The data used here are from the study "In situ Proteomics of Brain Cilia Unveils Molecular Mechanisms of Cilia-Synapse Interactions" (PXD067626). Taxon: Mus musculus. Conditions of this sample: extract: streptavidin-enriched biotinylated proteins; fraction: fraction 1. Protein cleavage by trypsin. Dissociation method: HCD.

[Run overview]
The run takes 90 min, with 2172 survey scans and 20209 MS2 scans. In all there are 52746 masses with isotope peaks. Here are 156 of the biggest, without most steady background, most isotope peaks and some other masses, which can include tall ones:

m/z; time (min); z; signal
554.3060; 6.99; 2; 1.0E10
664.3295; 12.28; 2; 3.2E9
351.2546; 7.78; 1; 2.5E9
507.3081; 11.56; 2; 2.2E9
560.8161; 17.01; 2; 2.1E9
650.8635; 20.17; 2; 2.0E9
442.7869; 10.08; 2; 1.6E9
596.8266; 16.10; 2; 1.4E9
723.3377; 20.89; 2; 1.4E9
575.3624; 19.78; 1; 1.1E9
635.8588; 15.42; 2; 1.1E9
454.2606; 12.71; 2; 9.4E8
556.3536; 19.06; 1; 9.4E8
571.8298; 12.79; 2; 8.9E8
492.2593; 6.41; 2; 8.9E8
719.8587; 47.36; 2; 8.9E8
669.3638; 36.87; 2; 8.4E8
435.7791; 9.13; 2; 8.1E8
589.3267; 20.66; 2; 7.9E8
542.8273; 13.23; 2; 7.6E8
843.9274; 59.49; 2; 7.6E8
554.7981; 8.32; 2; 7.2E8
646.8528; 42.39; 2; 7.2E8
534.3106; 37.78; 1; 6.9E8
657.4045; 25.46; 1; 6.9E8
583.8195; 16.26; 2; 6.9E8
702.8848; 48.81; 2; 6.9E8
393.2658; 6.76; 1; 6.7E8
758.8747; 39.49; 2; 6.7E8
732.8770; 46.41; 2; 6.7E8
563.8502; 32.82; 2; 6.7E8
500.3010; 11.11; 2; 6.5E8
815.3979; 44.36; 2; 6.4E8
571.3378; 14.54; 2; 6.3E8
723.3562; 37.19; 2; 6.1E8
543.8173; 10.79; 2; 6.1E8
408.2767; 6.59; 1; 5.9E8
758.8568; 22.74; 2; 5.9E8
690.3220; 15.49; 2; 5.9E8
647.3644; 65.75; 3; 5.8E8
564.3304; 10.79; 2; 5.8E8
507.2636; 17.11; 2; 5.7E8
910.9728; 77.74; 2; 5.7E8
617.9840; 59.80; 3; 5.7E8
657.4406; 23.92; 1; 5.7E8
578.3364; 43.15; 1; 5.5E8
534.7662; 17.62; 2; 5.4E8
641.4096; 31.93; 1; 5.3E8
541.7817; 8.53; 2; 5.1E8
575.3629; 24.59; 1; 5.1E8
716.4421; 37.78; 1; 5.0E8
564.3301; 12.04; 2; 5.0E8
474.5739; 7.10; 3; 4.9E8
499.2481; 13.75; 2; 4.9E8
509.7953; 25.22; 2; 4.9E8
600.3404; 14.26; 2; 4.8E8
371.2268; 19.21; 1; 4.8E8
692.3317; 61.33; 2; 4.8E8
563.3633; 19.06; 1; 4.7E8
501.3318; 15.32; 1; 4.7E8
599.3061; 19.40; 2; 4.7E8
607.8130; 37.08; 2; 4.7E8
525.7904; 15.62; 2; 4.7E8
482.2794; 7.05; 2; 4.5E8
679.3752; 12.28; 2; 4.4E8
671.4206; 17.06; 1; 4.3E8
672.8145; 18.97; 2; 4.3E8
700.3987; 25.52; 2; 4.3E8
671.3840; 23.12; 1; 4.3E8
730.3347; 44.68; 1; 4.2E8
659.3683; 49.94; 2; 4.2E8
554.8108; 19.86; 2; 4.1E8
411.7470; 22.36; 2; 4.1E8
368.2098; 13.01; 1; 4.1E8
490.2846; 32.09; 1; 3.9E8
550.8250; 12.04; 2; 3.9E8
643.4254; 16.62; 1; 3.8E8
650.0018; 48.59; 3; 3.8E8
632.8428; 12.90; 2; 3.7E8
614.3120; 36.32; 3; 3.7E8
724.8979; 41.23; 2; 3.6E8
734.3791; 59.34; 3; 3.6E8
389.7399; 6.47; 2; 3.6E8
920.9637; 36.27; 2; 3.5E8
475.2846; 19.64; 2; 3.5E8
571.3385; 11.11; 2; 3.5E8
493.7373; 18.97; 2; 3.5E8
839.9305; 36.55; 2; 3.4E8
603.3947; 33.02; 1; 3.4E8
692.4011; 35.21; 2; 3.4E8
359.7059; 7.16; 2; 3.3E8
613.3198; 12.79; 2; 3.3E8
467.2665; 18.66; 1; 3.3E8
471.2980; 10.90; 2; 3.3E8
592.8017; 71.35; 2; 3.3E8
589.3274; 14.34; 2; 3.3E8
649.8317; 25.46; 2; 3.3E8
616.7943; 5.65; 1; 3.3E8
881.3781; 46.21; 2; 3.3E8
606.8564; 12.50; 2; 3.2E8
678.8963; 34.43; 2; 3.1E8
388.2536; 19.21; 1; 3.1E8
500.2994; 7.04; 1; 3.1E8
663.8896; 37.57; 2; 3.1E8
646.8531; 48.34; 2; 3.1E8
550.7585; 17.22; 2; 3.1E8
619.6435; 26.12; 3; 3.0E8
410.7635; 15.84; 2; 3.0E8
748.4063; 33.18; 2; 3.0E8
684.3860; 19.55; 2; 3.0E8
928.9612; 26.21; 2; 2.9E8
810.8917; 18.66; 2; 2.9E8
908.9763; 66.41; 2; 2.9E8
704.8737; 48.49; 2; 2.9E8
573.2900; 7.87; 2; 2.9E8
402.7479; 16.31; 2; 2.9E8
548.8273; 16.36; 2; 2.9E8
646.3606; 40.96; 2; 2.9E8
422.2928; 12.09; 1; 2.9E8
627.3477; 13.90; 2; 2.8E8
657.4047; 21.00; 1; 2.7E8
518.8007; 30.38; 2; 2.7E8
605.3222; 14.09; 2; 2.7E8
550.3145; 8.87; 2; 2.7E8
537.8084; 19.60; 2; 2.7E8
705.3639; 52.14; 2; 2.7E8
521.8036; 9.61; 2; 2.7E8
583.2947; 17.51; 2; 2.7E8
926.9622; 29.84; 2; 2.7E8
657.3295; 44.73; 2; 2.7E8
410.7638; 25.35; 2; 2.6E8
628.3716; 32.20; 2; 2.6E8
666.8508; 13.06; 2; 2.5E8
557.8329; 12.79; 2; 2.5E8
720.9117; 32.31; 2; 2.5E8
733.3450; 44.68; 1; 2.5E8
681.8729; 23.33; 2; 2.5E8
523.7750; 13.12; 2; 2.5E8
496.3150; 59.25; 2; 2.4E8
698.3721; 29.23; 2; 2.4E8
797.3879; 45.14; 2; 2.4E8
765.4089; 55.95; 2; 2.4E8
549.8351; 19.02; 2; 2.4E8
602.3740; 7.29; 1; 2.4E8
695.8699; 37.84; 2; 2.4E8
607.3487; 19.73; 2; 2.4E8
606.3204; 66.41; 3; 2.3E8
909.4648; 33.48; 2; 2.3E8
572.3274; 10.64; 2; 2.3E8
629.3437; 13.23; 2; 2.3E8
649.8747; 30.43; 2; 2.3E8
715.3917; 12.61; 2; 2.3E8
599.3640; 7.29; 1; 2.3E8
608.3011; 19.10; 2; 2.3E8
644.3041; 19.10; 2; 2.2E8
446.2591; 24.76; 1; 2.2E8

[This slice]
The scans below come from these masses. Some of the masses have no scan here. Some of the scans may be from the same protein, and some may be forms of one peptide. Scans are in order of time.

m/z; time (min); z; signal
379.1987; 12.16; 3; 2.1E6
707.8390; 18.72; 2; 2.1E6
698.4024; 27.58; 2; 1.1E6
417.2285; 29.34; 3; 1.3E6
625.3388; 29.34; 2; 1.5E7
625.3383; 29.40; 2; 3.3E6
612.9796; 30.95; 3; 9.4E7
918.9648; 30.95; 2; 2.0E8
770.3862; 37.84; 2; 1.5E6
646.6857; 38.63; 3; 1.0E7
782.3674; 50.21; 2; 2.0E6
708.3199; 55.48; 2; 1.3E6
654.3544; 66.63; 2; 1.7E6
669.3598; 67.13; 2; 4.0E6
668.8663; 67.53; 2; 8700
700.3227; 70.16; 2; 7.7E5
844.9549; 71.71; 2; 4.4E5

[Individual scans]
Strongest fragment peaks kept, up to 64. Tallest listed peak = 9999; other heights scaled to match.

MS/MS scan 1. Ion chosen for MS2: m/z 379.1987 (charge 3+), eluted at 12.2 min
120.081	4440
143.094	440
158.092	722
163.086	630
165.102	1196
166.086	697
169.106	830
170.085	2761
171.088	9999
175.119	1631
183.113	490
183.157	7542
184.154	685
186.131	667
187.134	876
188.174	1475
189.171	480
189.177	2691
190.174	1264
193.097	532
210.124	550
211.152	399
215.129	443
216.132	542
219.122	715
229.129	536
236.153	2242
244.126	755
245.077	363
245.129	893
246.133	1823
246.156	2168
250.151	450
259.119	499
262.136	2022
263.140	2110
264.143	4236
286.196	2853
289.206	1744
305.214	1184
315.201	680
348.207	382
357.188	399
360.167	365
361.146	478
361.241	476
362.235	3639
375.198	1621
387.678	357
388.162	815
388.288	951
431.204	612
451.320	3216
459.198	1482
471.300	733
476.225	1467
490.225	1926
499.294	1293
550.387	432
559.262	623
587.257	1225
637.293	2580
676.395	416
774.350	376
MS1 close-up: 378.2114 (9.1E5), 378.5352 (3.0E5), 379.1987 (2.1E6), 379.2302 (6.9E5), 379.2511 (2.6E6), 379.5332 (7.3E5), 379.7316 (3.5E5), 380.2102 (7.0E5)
Peaks accounted for:
y1 +R 175.119
y2 +A 246.156
y3 +E 375.198
y4 +D 490.225
y5 +F 637.293
y6 +H 774.350
y6^2 387.678
b1 +[TMTpro]-G 362.235
b2 +H 499.294
b2^2 250.151
y1-NH3 158.092
y2-NH3 229.129
y3-H2O 357.188
a2 471.300
imm(F) 120.081
whole tag 305.214
Peptide call: [TMTpro]-GHFDEAR (99%)
From: Tetratricopeptide repeat protein 7B (Ttc7b, E9Q6P5)

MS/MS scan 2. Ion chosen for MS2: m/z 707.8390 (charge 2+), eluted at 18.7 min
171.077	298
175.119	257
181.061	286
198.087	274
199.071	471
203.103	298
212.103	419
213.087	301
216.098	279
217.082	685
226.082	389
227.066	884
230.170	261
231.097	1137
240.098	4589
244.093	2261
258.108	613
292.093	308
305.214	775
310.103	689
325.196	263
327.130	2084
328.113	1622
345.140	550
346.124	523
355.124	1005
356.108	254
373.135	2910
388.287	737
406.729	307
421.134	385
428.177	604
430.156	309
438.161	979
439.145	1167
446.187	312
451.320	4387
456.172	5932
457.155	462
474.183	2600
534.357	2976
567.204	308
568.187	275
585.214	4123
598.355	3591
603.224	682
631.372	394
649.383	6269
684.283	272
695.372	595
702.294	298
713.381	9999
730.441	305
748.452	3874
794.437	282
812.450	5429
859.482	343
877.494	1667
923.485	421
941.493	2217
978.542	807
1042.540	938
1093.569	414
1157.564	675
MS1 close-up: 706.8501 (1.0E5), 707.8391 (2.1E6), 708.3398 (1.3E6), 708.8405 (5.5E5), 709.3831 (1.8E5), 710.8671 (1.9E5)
Peaks accounted for:
y1 +K[TMTpro] 451.320
y2 +M[Oxidation] 598.355
y3 +D 713.381
y4 +V 812.450
y4^2 406.729
y5 +E 941.493
y6 +T 1042.540
y7 +D 1157.564
b2 +[Acetyl]-SQ 258.108
b3 +D 373.135
b4 +T 474.183
b5 +E 603.224
b6 +V 702.294
y2-CH4SO 534.357
y3-CH4SO 649.383
y3-H2O 695.372
y4-CH4SO 748.452
y4-H2O 794.437
y5-CH4SO 877.494
y5-H2O 923.485
y6-CH4SO 978.542
y7-CH4SO 1093.569
b2-H2O 240.098
b3-H2O 355.124
b3-NH3 356.108
b4-H2O 456.172
b4-NH3 457.155
b5-H2O 585.214
b6-H2O 684.283
a3 345.140
a4 446.187
int DT-H2O 199.071
int TE-CO 203.103
int TE-H2O 213.087
int QD-CO 216.098
int DT 217.082
int TE 231.097
int QD 244.093
int DTE-H2O 328.113
int DTE 346.124
whole tag 305.214
Peptide call: [Acetyl]-SQDTEVDM[Oxidation]K[TMTpro] (99%)
From: Amino acid transporter heavy chain SLC3A2 (Slc3a2, P10852)

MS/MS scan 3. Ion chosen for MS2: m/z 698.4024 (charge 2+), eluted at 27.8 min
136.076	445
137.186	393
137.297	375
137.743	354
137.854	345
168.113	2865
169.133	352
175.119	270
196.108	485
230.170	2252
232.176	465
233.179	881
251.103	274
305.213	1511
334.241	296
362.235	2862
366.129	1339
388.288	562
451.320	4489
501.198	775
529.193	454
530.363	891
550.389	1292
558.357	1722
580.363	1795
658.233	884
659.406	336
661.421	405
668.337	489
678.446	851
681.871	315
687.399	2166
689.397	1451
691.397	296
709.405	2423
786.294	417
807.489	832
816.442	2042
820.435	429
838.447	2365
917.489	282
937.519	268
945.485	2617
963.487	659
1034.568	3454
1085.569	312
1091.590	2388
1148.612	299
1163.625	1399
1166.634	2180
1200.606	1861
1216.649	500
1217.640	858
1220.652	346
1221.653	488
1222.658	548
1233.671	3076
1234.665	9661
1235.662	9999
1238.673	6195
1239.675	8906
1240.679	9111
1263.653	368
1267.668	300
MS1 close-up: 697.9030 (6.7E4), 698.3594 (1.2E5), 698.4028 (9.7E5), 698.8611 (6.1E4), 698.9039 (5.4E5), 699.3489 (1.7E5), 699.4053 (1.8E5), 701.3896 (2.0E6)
Peaks accounted for:
y1 +K[TMTpro] 451.320
y2 +E 580.363
y3 +E 709.405
y4 +E 838.447
y5 +V 937.519
y6 +P 1034.568
b1 +[TMTpro]-G 362.235
b3 +PV 558.357
b4 +E 687.399
b5 +E 816.442
b6 +E 945.485
y3-H2O 691.397
y4-H2O 820.435
a1 334.241
a3 530.363
a4 659.406
a6 917.489
prec-H2O^2 689.397
whole tag 305.213
Peptide call: [TMTpro]-GPVEEEK[TMTpro] (99%)
From: Protein FAM131B (Fam131b, Q3TY60)

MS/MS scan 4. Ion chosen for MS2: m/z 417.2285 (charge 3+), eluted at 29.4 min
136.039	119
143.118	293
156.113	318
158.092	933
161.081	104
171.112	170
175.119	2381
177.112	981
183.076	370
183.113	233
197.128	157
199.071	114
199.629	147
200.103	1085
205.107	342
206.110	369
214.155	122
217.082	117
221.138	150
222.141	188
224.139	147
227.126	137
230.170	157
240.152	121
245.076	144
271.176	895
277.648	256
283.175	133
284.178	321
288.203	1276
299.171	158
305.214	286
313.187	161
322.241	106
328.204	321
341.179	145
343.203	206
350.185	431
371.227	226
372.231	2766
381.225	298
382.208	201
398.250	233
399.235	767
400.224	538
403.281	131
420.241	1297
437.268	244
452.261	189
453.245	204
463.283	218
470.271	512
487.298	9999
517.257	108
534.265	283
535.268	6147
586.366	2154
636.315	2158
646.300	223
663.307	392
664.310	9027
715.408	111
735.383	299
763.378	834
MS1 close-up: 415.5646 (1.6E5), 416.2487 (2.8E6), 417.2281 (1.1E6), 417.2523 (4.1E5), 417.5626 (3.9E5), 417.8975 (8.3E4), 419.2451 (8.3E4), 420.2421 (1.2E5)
Peaks accounted for:
y1 +R 175.119
y2 +L 288.203
y4 +AQ 487.298
y5 +V 586.366
y6 +E 715.408
b1 +[TMTpro]-D 420.241
b2 +D 535.268
b3 +E 664.310
b4 +V 763.378
y1-NH3 158.092
y2-NH3 271.176
y3-H2O 398.250
y3-NH3 399.235
y4-NH3 470.271
b2-H2O 517.257
b3-H2O 646.300
a3 636.315
a4 735.383
int VA-CO 143.118
int VA 171.112
int AQ 200.103
int DE-CO 217.082
int DE 245.076
int VAQ 299.171
int AQL 313.187
whole tag 305.214
Peptide call: [TMTpro]-DDEVAQLR (99%)
From: L-lactate dehydrogenase B chain (Ldhb, P16125)

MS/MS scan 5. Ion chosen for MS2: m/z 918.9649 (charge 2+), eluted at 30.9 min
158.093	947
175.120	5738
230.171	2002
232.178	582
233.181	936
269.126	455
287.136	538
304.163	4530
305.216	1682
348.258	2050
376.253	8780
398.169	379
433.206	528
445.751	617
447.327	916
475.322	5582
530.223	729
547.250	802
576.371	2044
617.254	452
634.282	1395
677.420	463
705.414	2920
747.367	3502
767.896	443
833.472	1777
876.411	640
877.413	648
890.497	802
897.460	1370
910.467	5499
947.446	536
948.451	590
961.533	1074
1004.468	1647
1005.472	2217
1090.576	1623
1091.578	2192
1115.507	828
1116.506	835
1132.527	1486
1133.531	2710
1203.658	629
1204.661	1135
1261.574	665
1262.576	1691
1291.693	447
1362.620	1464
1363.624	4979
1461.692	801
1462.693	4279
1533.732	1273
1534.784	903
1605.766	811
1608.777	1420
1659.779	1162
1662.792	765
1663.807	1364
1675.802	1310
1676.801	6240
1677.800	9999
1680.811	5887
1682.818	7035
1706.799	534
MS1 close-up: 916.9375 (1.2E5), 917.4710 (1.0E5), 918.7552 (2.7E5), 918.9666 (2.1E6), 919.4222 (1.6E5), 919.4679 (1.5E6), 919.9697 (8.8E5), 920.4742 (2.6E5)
Peaks accounted for:
y1 +R 175.120
y2 +E 304.163
y3 +E 433.206
y4 +N 547.250
y5 +S 634.282
y6 +L 747.367
y7 +E 876.411
y8 +A 947.446
y9 +G 1004.468
y10 +Q 1132.527
y11 +E 1261.574
y12 +T 1362.620
y13 +V 1461.692
b1 +[TMTpro]-A 376.253
b2 +V 475.322
b3 +T 576.371
b4 +E 705.414
b5 +Q 833.472
b6 +G 890.497
b7 +A 961.533
b8 +E 1090.576
b9 +L 1203.658
y1-NH3 158.093
y2-NH3 287.136
y4-NH3 530.223
y5-NH3 617.254
y10-NH3 1115.507
a1 348.258
a2 447.327
a4 677.420
whole tag 305.216
y7 13C 877.413
y8 13C 948.451
b8 13C 1091.578
y10-NH3 13C 1116.506
Peptide call: [TMTpro]-AVTEQGAELSNEER (99%)
From: 14-3-3 protein theta (Ywhaq, P68254)

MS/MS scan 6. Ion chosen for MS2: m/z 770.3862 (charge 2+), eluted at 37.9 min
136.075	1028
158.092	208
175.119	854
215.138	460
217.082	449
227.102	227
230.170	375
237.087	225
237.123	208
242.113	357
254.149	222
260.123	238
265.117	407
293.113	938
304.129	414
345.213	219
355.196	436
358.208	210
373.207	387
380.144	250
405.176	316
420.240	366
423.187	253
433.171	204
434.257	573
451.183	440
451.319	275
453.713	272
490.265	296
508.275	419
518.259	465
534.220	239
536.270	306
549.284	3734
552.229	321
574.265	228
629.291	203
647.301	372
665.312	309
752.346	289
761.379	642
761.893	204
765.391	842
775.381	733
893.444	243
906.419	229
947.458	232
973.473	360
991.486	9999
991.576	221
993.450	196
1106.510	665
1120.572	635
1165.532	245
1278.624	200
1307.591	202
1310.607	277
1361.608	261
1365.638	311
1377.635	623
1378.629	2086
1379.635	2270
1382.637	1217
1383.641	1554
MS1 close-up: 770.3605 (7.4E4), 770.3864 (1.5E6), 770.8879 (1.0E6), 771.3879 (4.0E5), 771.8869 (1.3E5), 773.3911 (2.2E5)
Peaks accounted for:
y1 +R 175.119
y7 765.391
y9 +PE 991.486
y10 +D 1106.510
b1 +[TMTpro]-E 434.257
b2 +D 549.284
b4 +PE 775.381
b5 +M 906.419
b6 +S 993.450
b8 +TA 1165.532
b9 +L 1278.624
y1-NH3 158.092
y3-NH3 358.208
y9-H2O 973.473
prec-H2O^2 761.379
int PE 227.102
int STA-H2O 242.113
int STA 260.123
int STAL 373.207
Peptide call: [TMTpro]-EDPEMSTALSR (99%)
From: Protein FAM131B (Fam131b, Q3TY60)

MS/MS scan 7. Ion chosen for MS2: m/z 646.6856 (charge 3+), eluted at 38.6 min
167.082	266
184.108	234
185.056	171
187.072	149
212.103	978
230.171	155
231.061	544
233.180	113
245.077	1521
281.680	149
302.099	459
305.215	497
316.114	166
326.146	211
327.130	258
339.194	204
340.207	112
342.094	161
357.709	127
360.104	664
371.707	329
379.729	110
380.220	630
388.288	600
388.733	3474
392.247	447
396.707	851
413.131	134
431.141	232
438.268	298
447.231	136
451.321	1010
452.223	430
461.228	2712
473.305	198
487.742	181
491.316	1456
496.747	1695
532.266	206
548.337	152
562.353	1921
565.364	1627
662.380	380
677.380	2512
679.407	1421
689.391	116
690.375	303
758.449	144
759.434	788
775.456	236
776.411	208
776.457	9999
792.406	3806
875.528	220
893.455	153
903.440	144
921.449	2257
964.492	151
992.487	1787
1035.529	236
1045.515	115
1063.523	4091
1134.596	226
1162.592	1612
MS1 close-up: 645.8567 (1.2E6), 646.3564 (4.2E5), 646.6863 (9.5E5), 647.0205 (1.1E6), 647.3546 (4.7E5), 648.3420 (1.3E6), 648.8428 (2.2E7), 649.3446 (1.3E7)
Peaks accounted for:
y1 +K[TMTpro] 451.321
y2 +N 565.364
y3 +N 679.407
y3^2 340.207
y4 +P 776.457
y4^2 388.733
y5 +V 875.528
y5^2 438.268
b1 +[TMTpro]-S 392.247
b2 +V 491.316
b3 +A 562.353
b4 +D 677.380
b5 +D 792.406
b6 +E 921.449
b7 +A 992.487
b8 +A 1063.523
b9 +V 1162.592
y2-NH3 548.337
y3-NH3 662.380
y4-H2O 758.449
y4-NH3 759.434
y4-NH3^2 380.220
b2-H2O 473.305
b6-H2O 903.440
b8-H2O 1045.515
a6 893.455
a7 964.492
a8 1035.529
a9 1134.596
int PN-CO 184.108
int AD 187.072
int PN 212.103
int DD 231.061
int DE 245.077
int ADD 302.099
int DEA 316.114
int PNN 326.146
int DDE-H2O 342.094
int DDE 360.104
int ADDE 431.141
whole tag 305.215
Peptide call: [TMTpro]-SVADDEAAVPNNK[TMTpro] (99%)
From: L-lactate dehydrogenase B chain (Ldhb, P16125)

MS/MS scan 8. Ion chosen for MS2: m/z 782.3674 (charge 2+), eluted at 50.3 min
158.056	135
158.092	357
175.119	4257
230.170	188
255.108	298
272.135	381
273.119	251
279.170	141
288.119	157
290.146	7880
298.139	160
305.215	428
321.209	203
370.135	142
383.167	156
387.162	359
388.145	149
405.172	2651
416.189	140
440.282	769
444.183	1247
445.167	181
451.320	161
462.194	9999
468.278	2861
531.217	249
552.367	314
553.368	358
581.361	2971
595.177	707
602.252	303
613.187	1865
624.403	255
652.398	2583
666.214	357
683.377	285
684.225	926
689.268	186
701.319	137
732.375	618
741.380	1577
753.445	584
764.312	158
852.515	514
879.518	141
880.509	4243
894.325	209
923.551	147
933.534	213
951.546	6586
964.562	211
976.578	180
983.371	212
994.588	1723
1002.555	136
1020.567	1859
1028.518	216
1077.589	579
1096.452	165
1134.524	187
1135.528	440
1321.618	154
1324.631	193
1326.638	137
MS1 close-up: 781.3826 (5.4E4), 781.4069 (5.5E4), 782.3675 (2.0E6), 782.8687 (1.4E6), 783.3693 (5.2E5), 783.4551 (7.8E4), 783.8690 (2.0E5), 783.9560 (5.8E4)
Peaks accounted for:
y1 +R 175.119
y2 +D 290.146
y3 +D 405.172
y4 +G 462.194
y5 +C[Trioxidation] 613.187
y6 +A 684.225
y9 +AEV 983.371
y10 +L 1096.452
b1 +[TMTpro]-Y 468.278
b2 +L 581.361
b3 +A 652.398
b5 +EV 880.509
b6 +A 951.546
y1-NH3 158.092
y2-H2O 272.135
y2-NH3 273.119
y3-H2O 387.162
y3-NH3 388.145
y4-H2O 444.183
y4-NH3 445.167
y5-H2O 595.177
y6-H2O 666.214
y8-H2O 894.325
b6-H2O 933.534
a1 440.282
a2 553.368
a3 624.403
a5 852.515
a6 923.551
whole tag 305.215
Peptide call: [TMTpro]-YLAEVAC[Trioxidation]GDDR (90%)
From: 14-3-3 protein theta (Ywhaq, P68254)

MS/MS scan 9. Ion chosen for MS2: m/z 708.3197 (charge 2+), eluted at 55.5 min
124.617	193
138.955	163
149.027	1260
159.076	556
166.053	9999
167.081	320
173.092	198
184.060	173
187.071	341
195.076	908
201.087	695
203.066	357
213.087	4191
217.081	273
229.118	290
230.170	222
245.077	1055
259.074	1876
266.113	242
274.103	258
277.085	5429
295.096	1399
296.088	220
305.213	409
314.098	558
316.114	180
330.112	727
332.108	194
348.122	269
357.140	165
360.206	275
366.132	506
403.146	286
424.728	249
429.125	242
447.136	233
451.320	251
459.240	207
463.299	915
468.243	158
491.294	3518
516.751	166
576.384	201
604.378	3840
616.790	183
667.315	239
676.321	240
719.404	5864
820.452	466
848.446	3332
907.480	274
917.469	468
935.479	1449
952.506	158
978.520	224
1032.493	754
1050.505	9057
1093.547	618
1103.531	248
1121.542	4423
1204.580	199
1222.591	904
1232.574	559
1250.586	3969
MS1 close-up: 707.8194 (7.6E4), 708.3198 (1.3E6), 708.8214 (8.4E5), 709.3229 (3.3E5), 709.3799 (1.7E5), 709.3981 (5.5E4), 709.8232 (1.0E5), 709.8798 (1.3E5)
Peaks accounted for:
y1 +M[Oxidation] 166.053
y2 +E 295.096
y3 +A 366.132
b1 +[TMTpro]-W 491.294
b2 +L 604.378
b3 +D 719.404
b4 +E 848.446
b5 +S 935.479
b6 +D 1050.505
b7 +A 1121.542
b8 +E 1250.586
y2-H2O 277.085
y3-H2O 348.122
b5-H2O 917.469
b6-H2O 1032.493
b7-H2O 1103.531
b8-H2O 1232.574
a1 463.299
a2 576.384
a4 820.452
a5 907.480
a7 1093.547
a8 1222.591
prec-CH4SO^2 676.321
int DA-CO 159.076
int AE-CO 173.092
int DA 187.071
int AE 201.087
int SD 203.066
int ES 217.081
int LD 229.118
int DE 245.077
int SDA 274.103
int DES-H2O 314.098
int DAE 316.114
int DES 332.108
int ESDA 403.146
int DESD 447.136
whole tag 305.213
Peptide call: [TMTpro]-WLDESDAEM[Oxidation] (99%)
From: Very-long-chain (3R)-3-hydroxyacyl-CoA dehydratase 3 (Hacd3, Q8K2C9)

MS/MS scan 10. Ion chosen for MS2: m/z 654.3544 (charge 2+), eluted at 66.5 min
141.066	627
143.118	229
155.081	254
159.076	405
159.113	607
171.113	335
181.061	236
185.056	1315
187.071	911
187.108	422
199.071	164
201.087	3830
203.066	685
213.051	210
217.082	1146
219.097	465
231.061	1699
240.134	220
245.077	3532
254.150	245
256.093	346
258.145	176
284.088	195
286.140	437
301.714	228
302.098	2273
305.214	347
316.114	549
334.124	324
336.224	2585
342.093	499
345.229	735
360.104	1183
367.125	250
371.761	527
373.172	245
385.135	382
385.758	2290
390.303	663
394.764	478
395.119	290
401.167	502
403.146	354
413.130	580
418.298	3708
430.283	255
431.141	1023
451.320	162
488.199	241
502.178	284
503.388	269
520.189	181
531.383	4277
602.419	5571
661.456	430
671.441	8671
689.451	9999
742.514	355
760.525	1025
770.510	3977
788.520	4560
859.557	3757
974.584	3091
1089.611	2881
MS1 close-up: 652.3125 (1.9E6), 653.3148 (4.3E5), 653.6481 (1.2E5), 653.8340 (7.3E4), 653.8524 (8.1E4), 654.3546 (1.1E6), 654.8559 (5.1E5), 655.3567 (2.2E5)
Peaks accounted for:
y2 +EA 219.097
y3 +D 334.124
y5 +AD 520.189
b1 +[TMTpro]-L 418.298
b2 +I 531.383
b3 +A 602.419
b4 +S 689.451
b5 +V 788.520
b6 +A 859.557
b7 +D 974.584
b8 +D 1089.611
y2-H2O 201.087
y3-H2O 316.114
y4-H2O 431.141
y5-H2O 502.178
b4-H2O 671.441
b5-H2O 770.510
a1 390.303
a2 503.388
a4 661.456
a5 760.525
int AS-H2O 141.066
int VA-CO 143.118
int AS 159.076
int SV-CO 159.113
int VA 171.113
int AD 187.071
int SV 187.108
int DD-CO 203.066
int DE-CO 217.082
int DD 231.061
int ASV-H2O 240.134
int DE 245.077
int ASV 258.145
int VAD 286.140
int ADD 302.098
int DDE-H2O 342.093
int DDE 360.104
int SVAD 373.172
int VADD 401.167
whole tag 305.214
Peptide call: [TMTpro]-LIASVADDEA (99%)
From: L-lactate dehydrogenase B chain (Ldhb, P16125)

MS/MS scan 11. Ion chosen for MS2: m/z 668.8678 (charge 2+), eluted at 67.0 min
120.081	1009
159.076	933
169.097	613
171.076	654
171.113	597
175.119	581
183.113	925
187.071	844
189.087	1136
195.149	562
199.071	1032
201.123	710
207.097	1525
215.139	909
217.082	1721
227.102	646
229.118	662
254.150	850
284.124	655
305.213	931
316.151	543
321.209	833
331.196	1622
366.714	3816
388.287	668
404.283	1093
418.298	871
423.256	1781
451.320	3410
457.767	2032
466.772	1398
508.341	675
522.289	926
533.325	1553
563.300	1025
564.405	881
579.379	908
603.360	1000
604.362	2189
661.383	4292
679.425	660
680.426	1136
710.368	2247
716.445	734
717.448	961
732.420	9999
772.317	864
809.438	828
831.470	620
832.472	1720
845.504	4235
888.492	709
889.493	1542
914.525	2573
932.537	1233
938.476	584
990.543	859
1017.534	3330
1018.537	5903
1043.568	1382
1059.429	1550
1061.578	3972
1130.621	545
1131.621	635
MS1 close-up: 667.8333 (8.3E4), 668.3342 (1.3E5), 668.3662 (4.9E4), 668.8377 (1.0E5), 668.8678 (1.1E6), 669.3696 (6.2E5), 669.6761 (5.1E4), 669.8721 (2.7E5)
Peaks accounted for:
b1 +[TMTpro]-V 404.283
b2 +E 533.325
b3 +Q 661.383
b4 +A 732.420
b5 +L 845.504
b6 +S 932.537
b7 +E 1061.578
y2-H2O 159.076
b6-H2O 914.525
b7-H2O 1043.568
int SEV 316.151
whole tag 305.213
Peptide call: [TMTpro]-VEQALSEVAS (99%)
From: Tetratricopeptide repeat protein 7B (Ttc7b, E9Q6P5)

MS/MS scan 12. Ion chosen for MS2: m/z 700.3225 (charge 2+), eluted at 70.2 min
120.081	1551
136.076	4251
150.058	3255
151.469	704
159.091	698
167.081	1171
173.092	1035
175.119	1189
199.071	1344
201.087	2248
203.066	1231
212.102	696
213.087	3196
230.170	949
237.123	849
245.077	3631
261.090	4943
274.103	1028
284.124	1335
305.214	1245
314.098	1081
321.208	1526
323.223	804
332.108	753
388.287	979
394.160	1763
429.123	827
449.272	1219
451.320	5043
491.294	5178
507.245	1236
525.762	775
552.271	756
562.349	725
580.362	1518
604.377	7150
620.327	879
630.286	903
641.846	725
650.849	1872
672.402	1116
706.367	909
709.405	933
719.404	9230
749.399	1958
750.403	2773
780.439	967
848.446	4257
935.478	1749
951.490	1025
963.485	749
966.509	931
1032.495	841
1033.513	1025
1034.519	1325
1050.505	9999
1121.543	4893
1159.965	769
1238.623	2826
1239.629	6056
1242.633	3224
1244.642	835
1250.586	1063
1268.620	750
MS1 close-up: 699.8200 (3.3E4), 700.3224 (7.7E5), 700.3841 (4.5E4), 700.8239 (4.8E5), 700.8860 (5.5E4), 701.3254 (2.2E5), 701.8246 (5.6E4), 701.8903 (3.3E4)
Against scan 9, the neutral mass is about 15.99 Da lighter. Shared peaks include that scan's b1, b2, b3, b4, b5, b6, b7 and b8. Moved by the same mass: that scan's y1 to 150.058.
Peaks accounted for:
y1 +M 150.058
b1 +[TMTpro]-W 491.294
b2 +L 604.377
b3 +D 719.404
b4 +E 848.446
b5 +S 935.478
b6 +D 1050.505
b7 +A 1121.543
b8 +E 1250.586
y2-H2O 261.090
b6-H2O 1032.495
int AE-CO 173.092
int AE 201.087
int SD 203.066
int DE 245.077
int SDA 274.103
int DES-H2O 314.098
int DES 332.108
imm(W) 159.091
whole tag 305.214
Peptide call: [TMTpro]-WLDESDAEM (99%)
From: Very-long-chain (3R)-3-hydroxyacyl-CoA dehydratase 3 (Hacd3, Q8K2C9)

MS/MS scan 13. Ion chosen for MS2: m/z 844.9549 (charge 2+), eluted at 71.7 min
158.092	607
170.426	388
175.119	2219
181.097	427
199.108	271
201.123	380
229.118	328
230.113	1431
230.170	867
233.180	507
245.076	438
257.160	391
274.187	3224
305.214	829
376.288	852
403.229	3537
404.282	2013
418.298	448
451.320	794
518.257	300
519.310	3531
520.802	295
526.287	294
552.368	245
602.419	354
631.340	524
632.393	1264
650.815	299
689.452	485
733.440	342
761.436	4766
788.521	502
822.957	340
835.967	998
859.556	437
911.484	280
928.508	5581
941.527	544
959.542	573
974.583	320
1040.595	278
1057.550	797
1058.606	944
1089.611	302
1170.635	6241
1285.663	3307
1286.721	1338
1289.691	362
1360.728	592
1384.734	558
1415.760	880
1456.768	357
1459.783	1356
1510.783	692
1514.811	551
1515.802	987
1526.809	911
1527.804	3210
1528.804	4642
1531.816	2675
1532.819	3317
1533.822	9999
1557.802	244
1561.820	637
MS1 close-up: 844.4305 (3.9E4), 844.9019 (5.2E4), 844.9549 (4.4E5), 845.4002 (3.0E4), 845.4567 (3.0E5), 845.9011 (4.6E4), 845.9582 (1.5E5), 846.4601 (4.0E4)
Relative to scan 10, the neutral mass is about 381.20 Da heavier. Shared peaks include that scan's b1, b3, b4, b5, b6, b7 and b8.
Peaks accounted for:
y2 +PN 230.113
b1 +[TMTpro]-L 418.298
b3 +IA 602.419
b4 +S 689.452
b5 +V 788.521
b6 +A 859.556
b7 +D 974.583
b8 +D 1089.611
b10 +EA 1289.691
b11 +A 1360.728
b12 +V 1459.783
whole tag 305.214
Peptide call: [TMTpro]-LIASVADDEAAVPN (90%)
From: L-lactate dehydrogenase B chain (Ldhb, P16125)

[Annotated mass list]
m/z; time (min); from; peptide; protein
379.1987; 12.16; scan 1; [TMTpro]-GHFDEAR; Ttc7b
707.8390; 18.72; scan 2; [Acetyl]-SQDTEVDM[Oxidation]K[TMTpro]; Slc3a2
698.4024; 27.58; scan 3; [TMTpro]-GPVEEEK[TMTpro]; Fam131b
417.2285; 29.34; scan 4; [TMTpro]-DDEVAQLR; Ldhb
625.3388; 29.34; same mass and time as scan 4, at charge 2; [TMTpro]-DDEVAQLR; Ldhb
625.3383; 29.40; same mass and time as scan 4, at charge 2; [TMTpro]-DDEVAQLR; Ldhb
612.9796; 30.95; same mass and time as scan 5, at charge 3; [TMTpro]-AVTEQGAELSNEER; Ywhaq
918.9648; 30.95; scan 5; [TMTpro]-AVTEQGAELSNEER; Ywhaq
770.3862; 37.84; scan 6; [TMTpro]-EDPEMSTALSR; Fam131b
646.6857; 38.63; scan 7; [TMTpro]-SVADDEAAVPNNK[TMTpro]; Ldhb
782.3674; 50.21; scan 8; [TMTpro]-YLAEVAC[Trioxidation]GDDR; Ywhaq
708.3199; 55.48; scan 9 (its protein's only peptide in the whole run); [TMTpro]-WLDESDAEM[Oxidation]; Hacd3 (rests on one peptide)
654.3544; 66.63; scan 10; [TMTpro]-LIASVADDEA; Ldhb
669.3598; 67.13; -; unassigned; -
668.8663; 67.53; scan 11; [TMTpro]-VEQALSEVAS; Ttc7b
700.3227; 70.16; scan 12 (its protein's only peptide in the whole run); [TMTpro]-WLDESDAEM; Hacd3 (rests on one peptide)
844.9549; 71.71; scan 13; [TMTpro]-LIASVADDEAAVPN; Ldhb

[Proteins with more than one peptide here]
- Scans 1 and 11: 2 peptides of Tetratricopeptide repeat protein 7B (Ttc7b, E9Q6P5). These scans cover residues 668-677 and 744-750 of its 843 residues.
- Scans 3 and 6: 2 peptides of Protein FAM131B (Fam131b, Q3TY60). These scans cover residues 271-277 and 300-310 of its 332 residues.
- Scans 4, 7, 10 and 13: 4 peptides of L-lactate dehydrogenase B chain (Ldhb, P16125). These scans cover residues 8-23 and 311-318 of its 334 residues.
- Scans 5 and 8: 2 peptides of 14-3-3 protein theta (Ywhaq, P68254). These scans cover residues 28-41 and 128-138 of its 245 residues.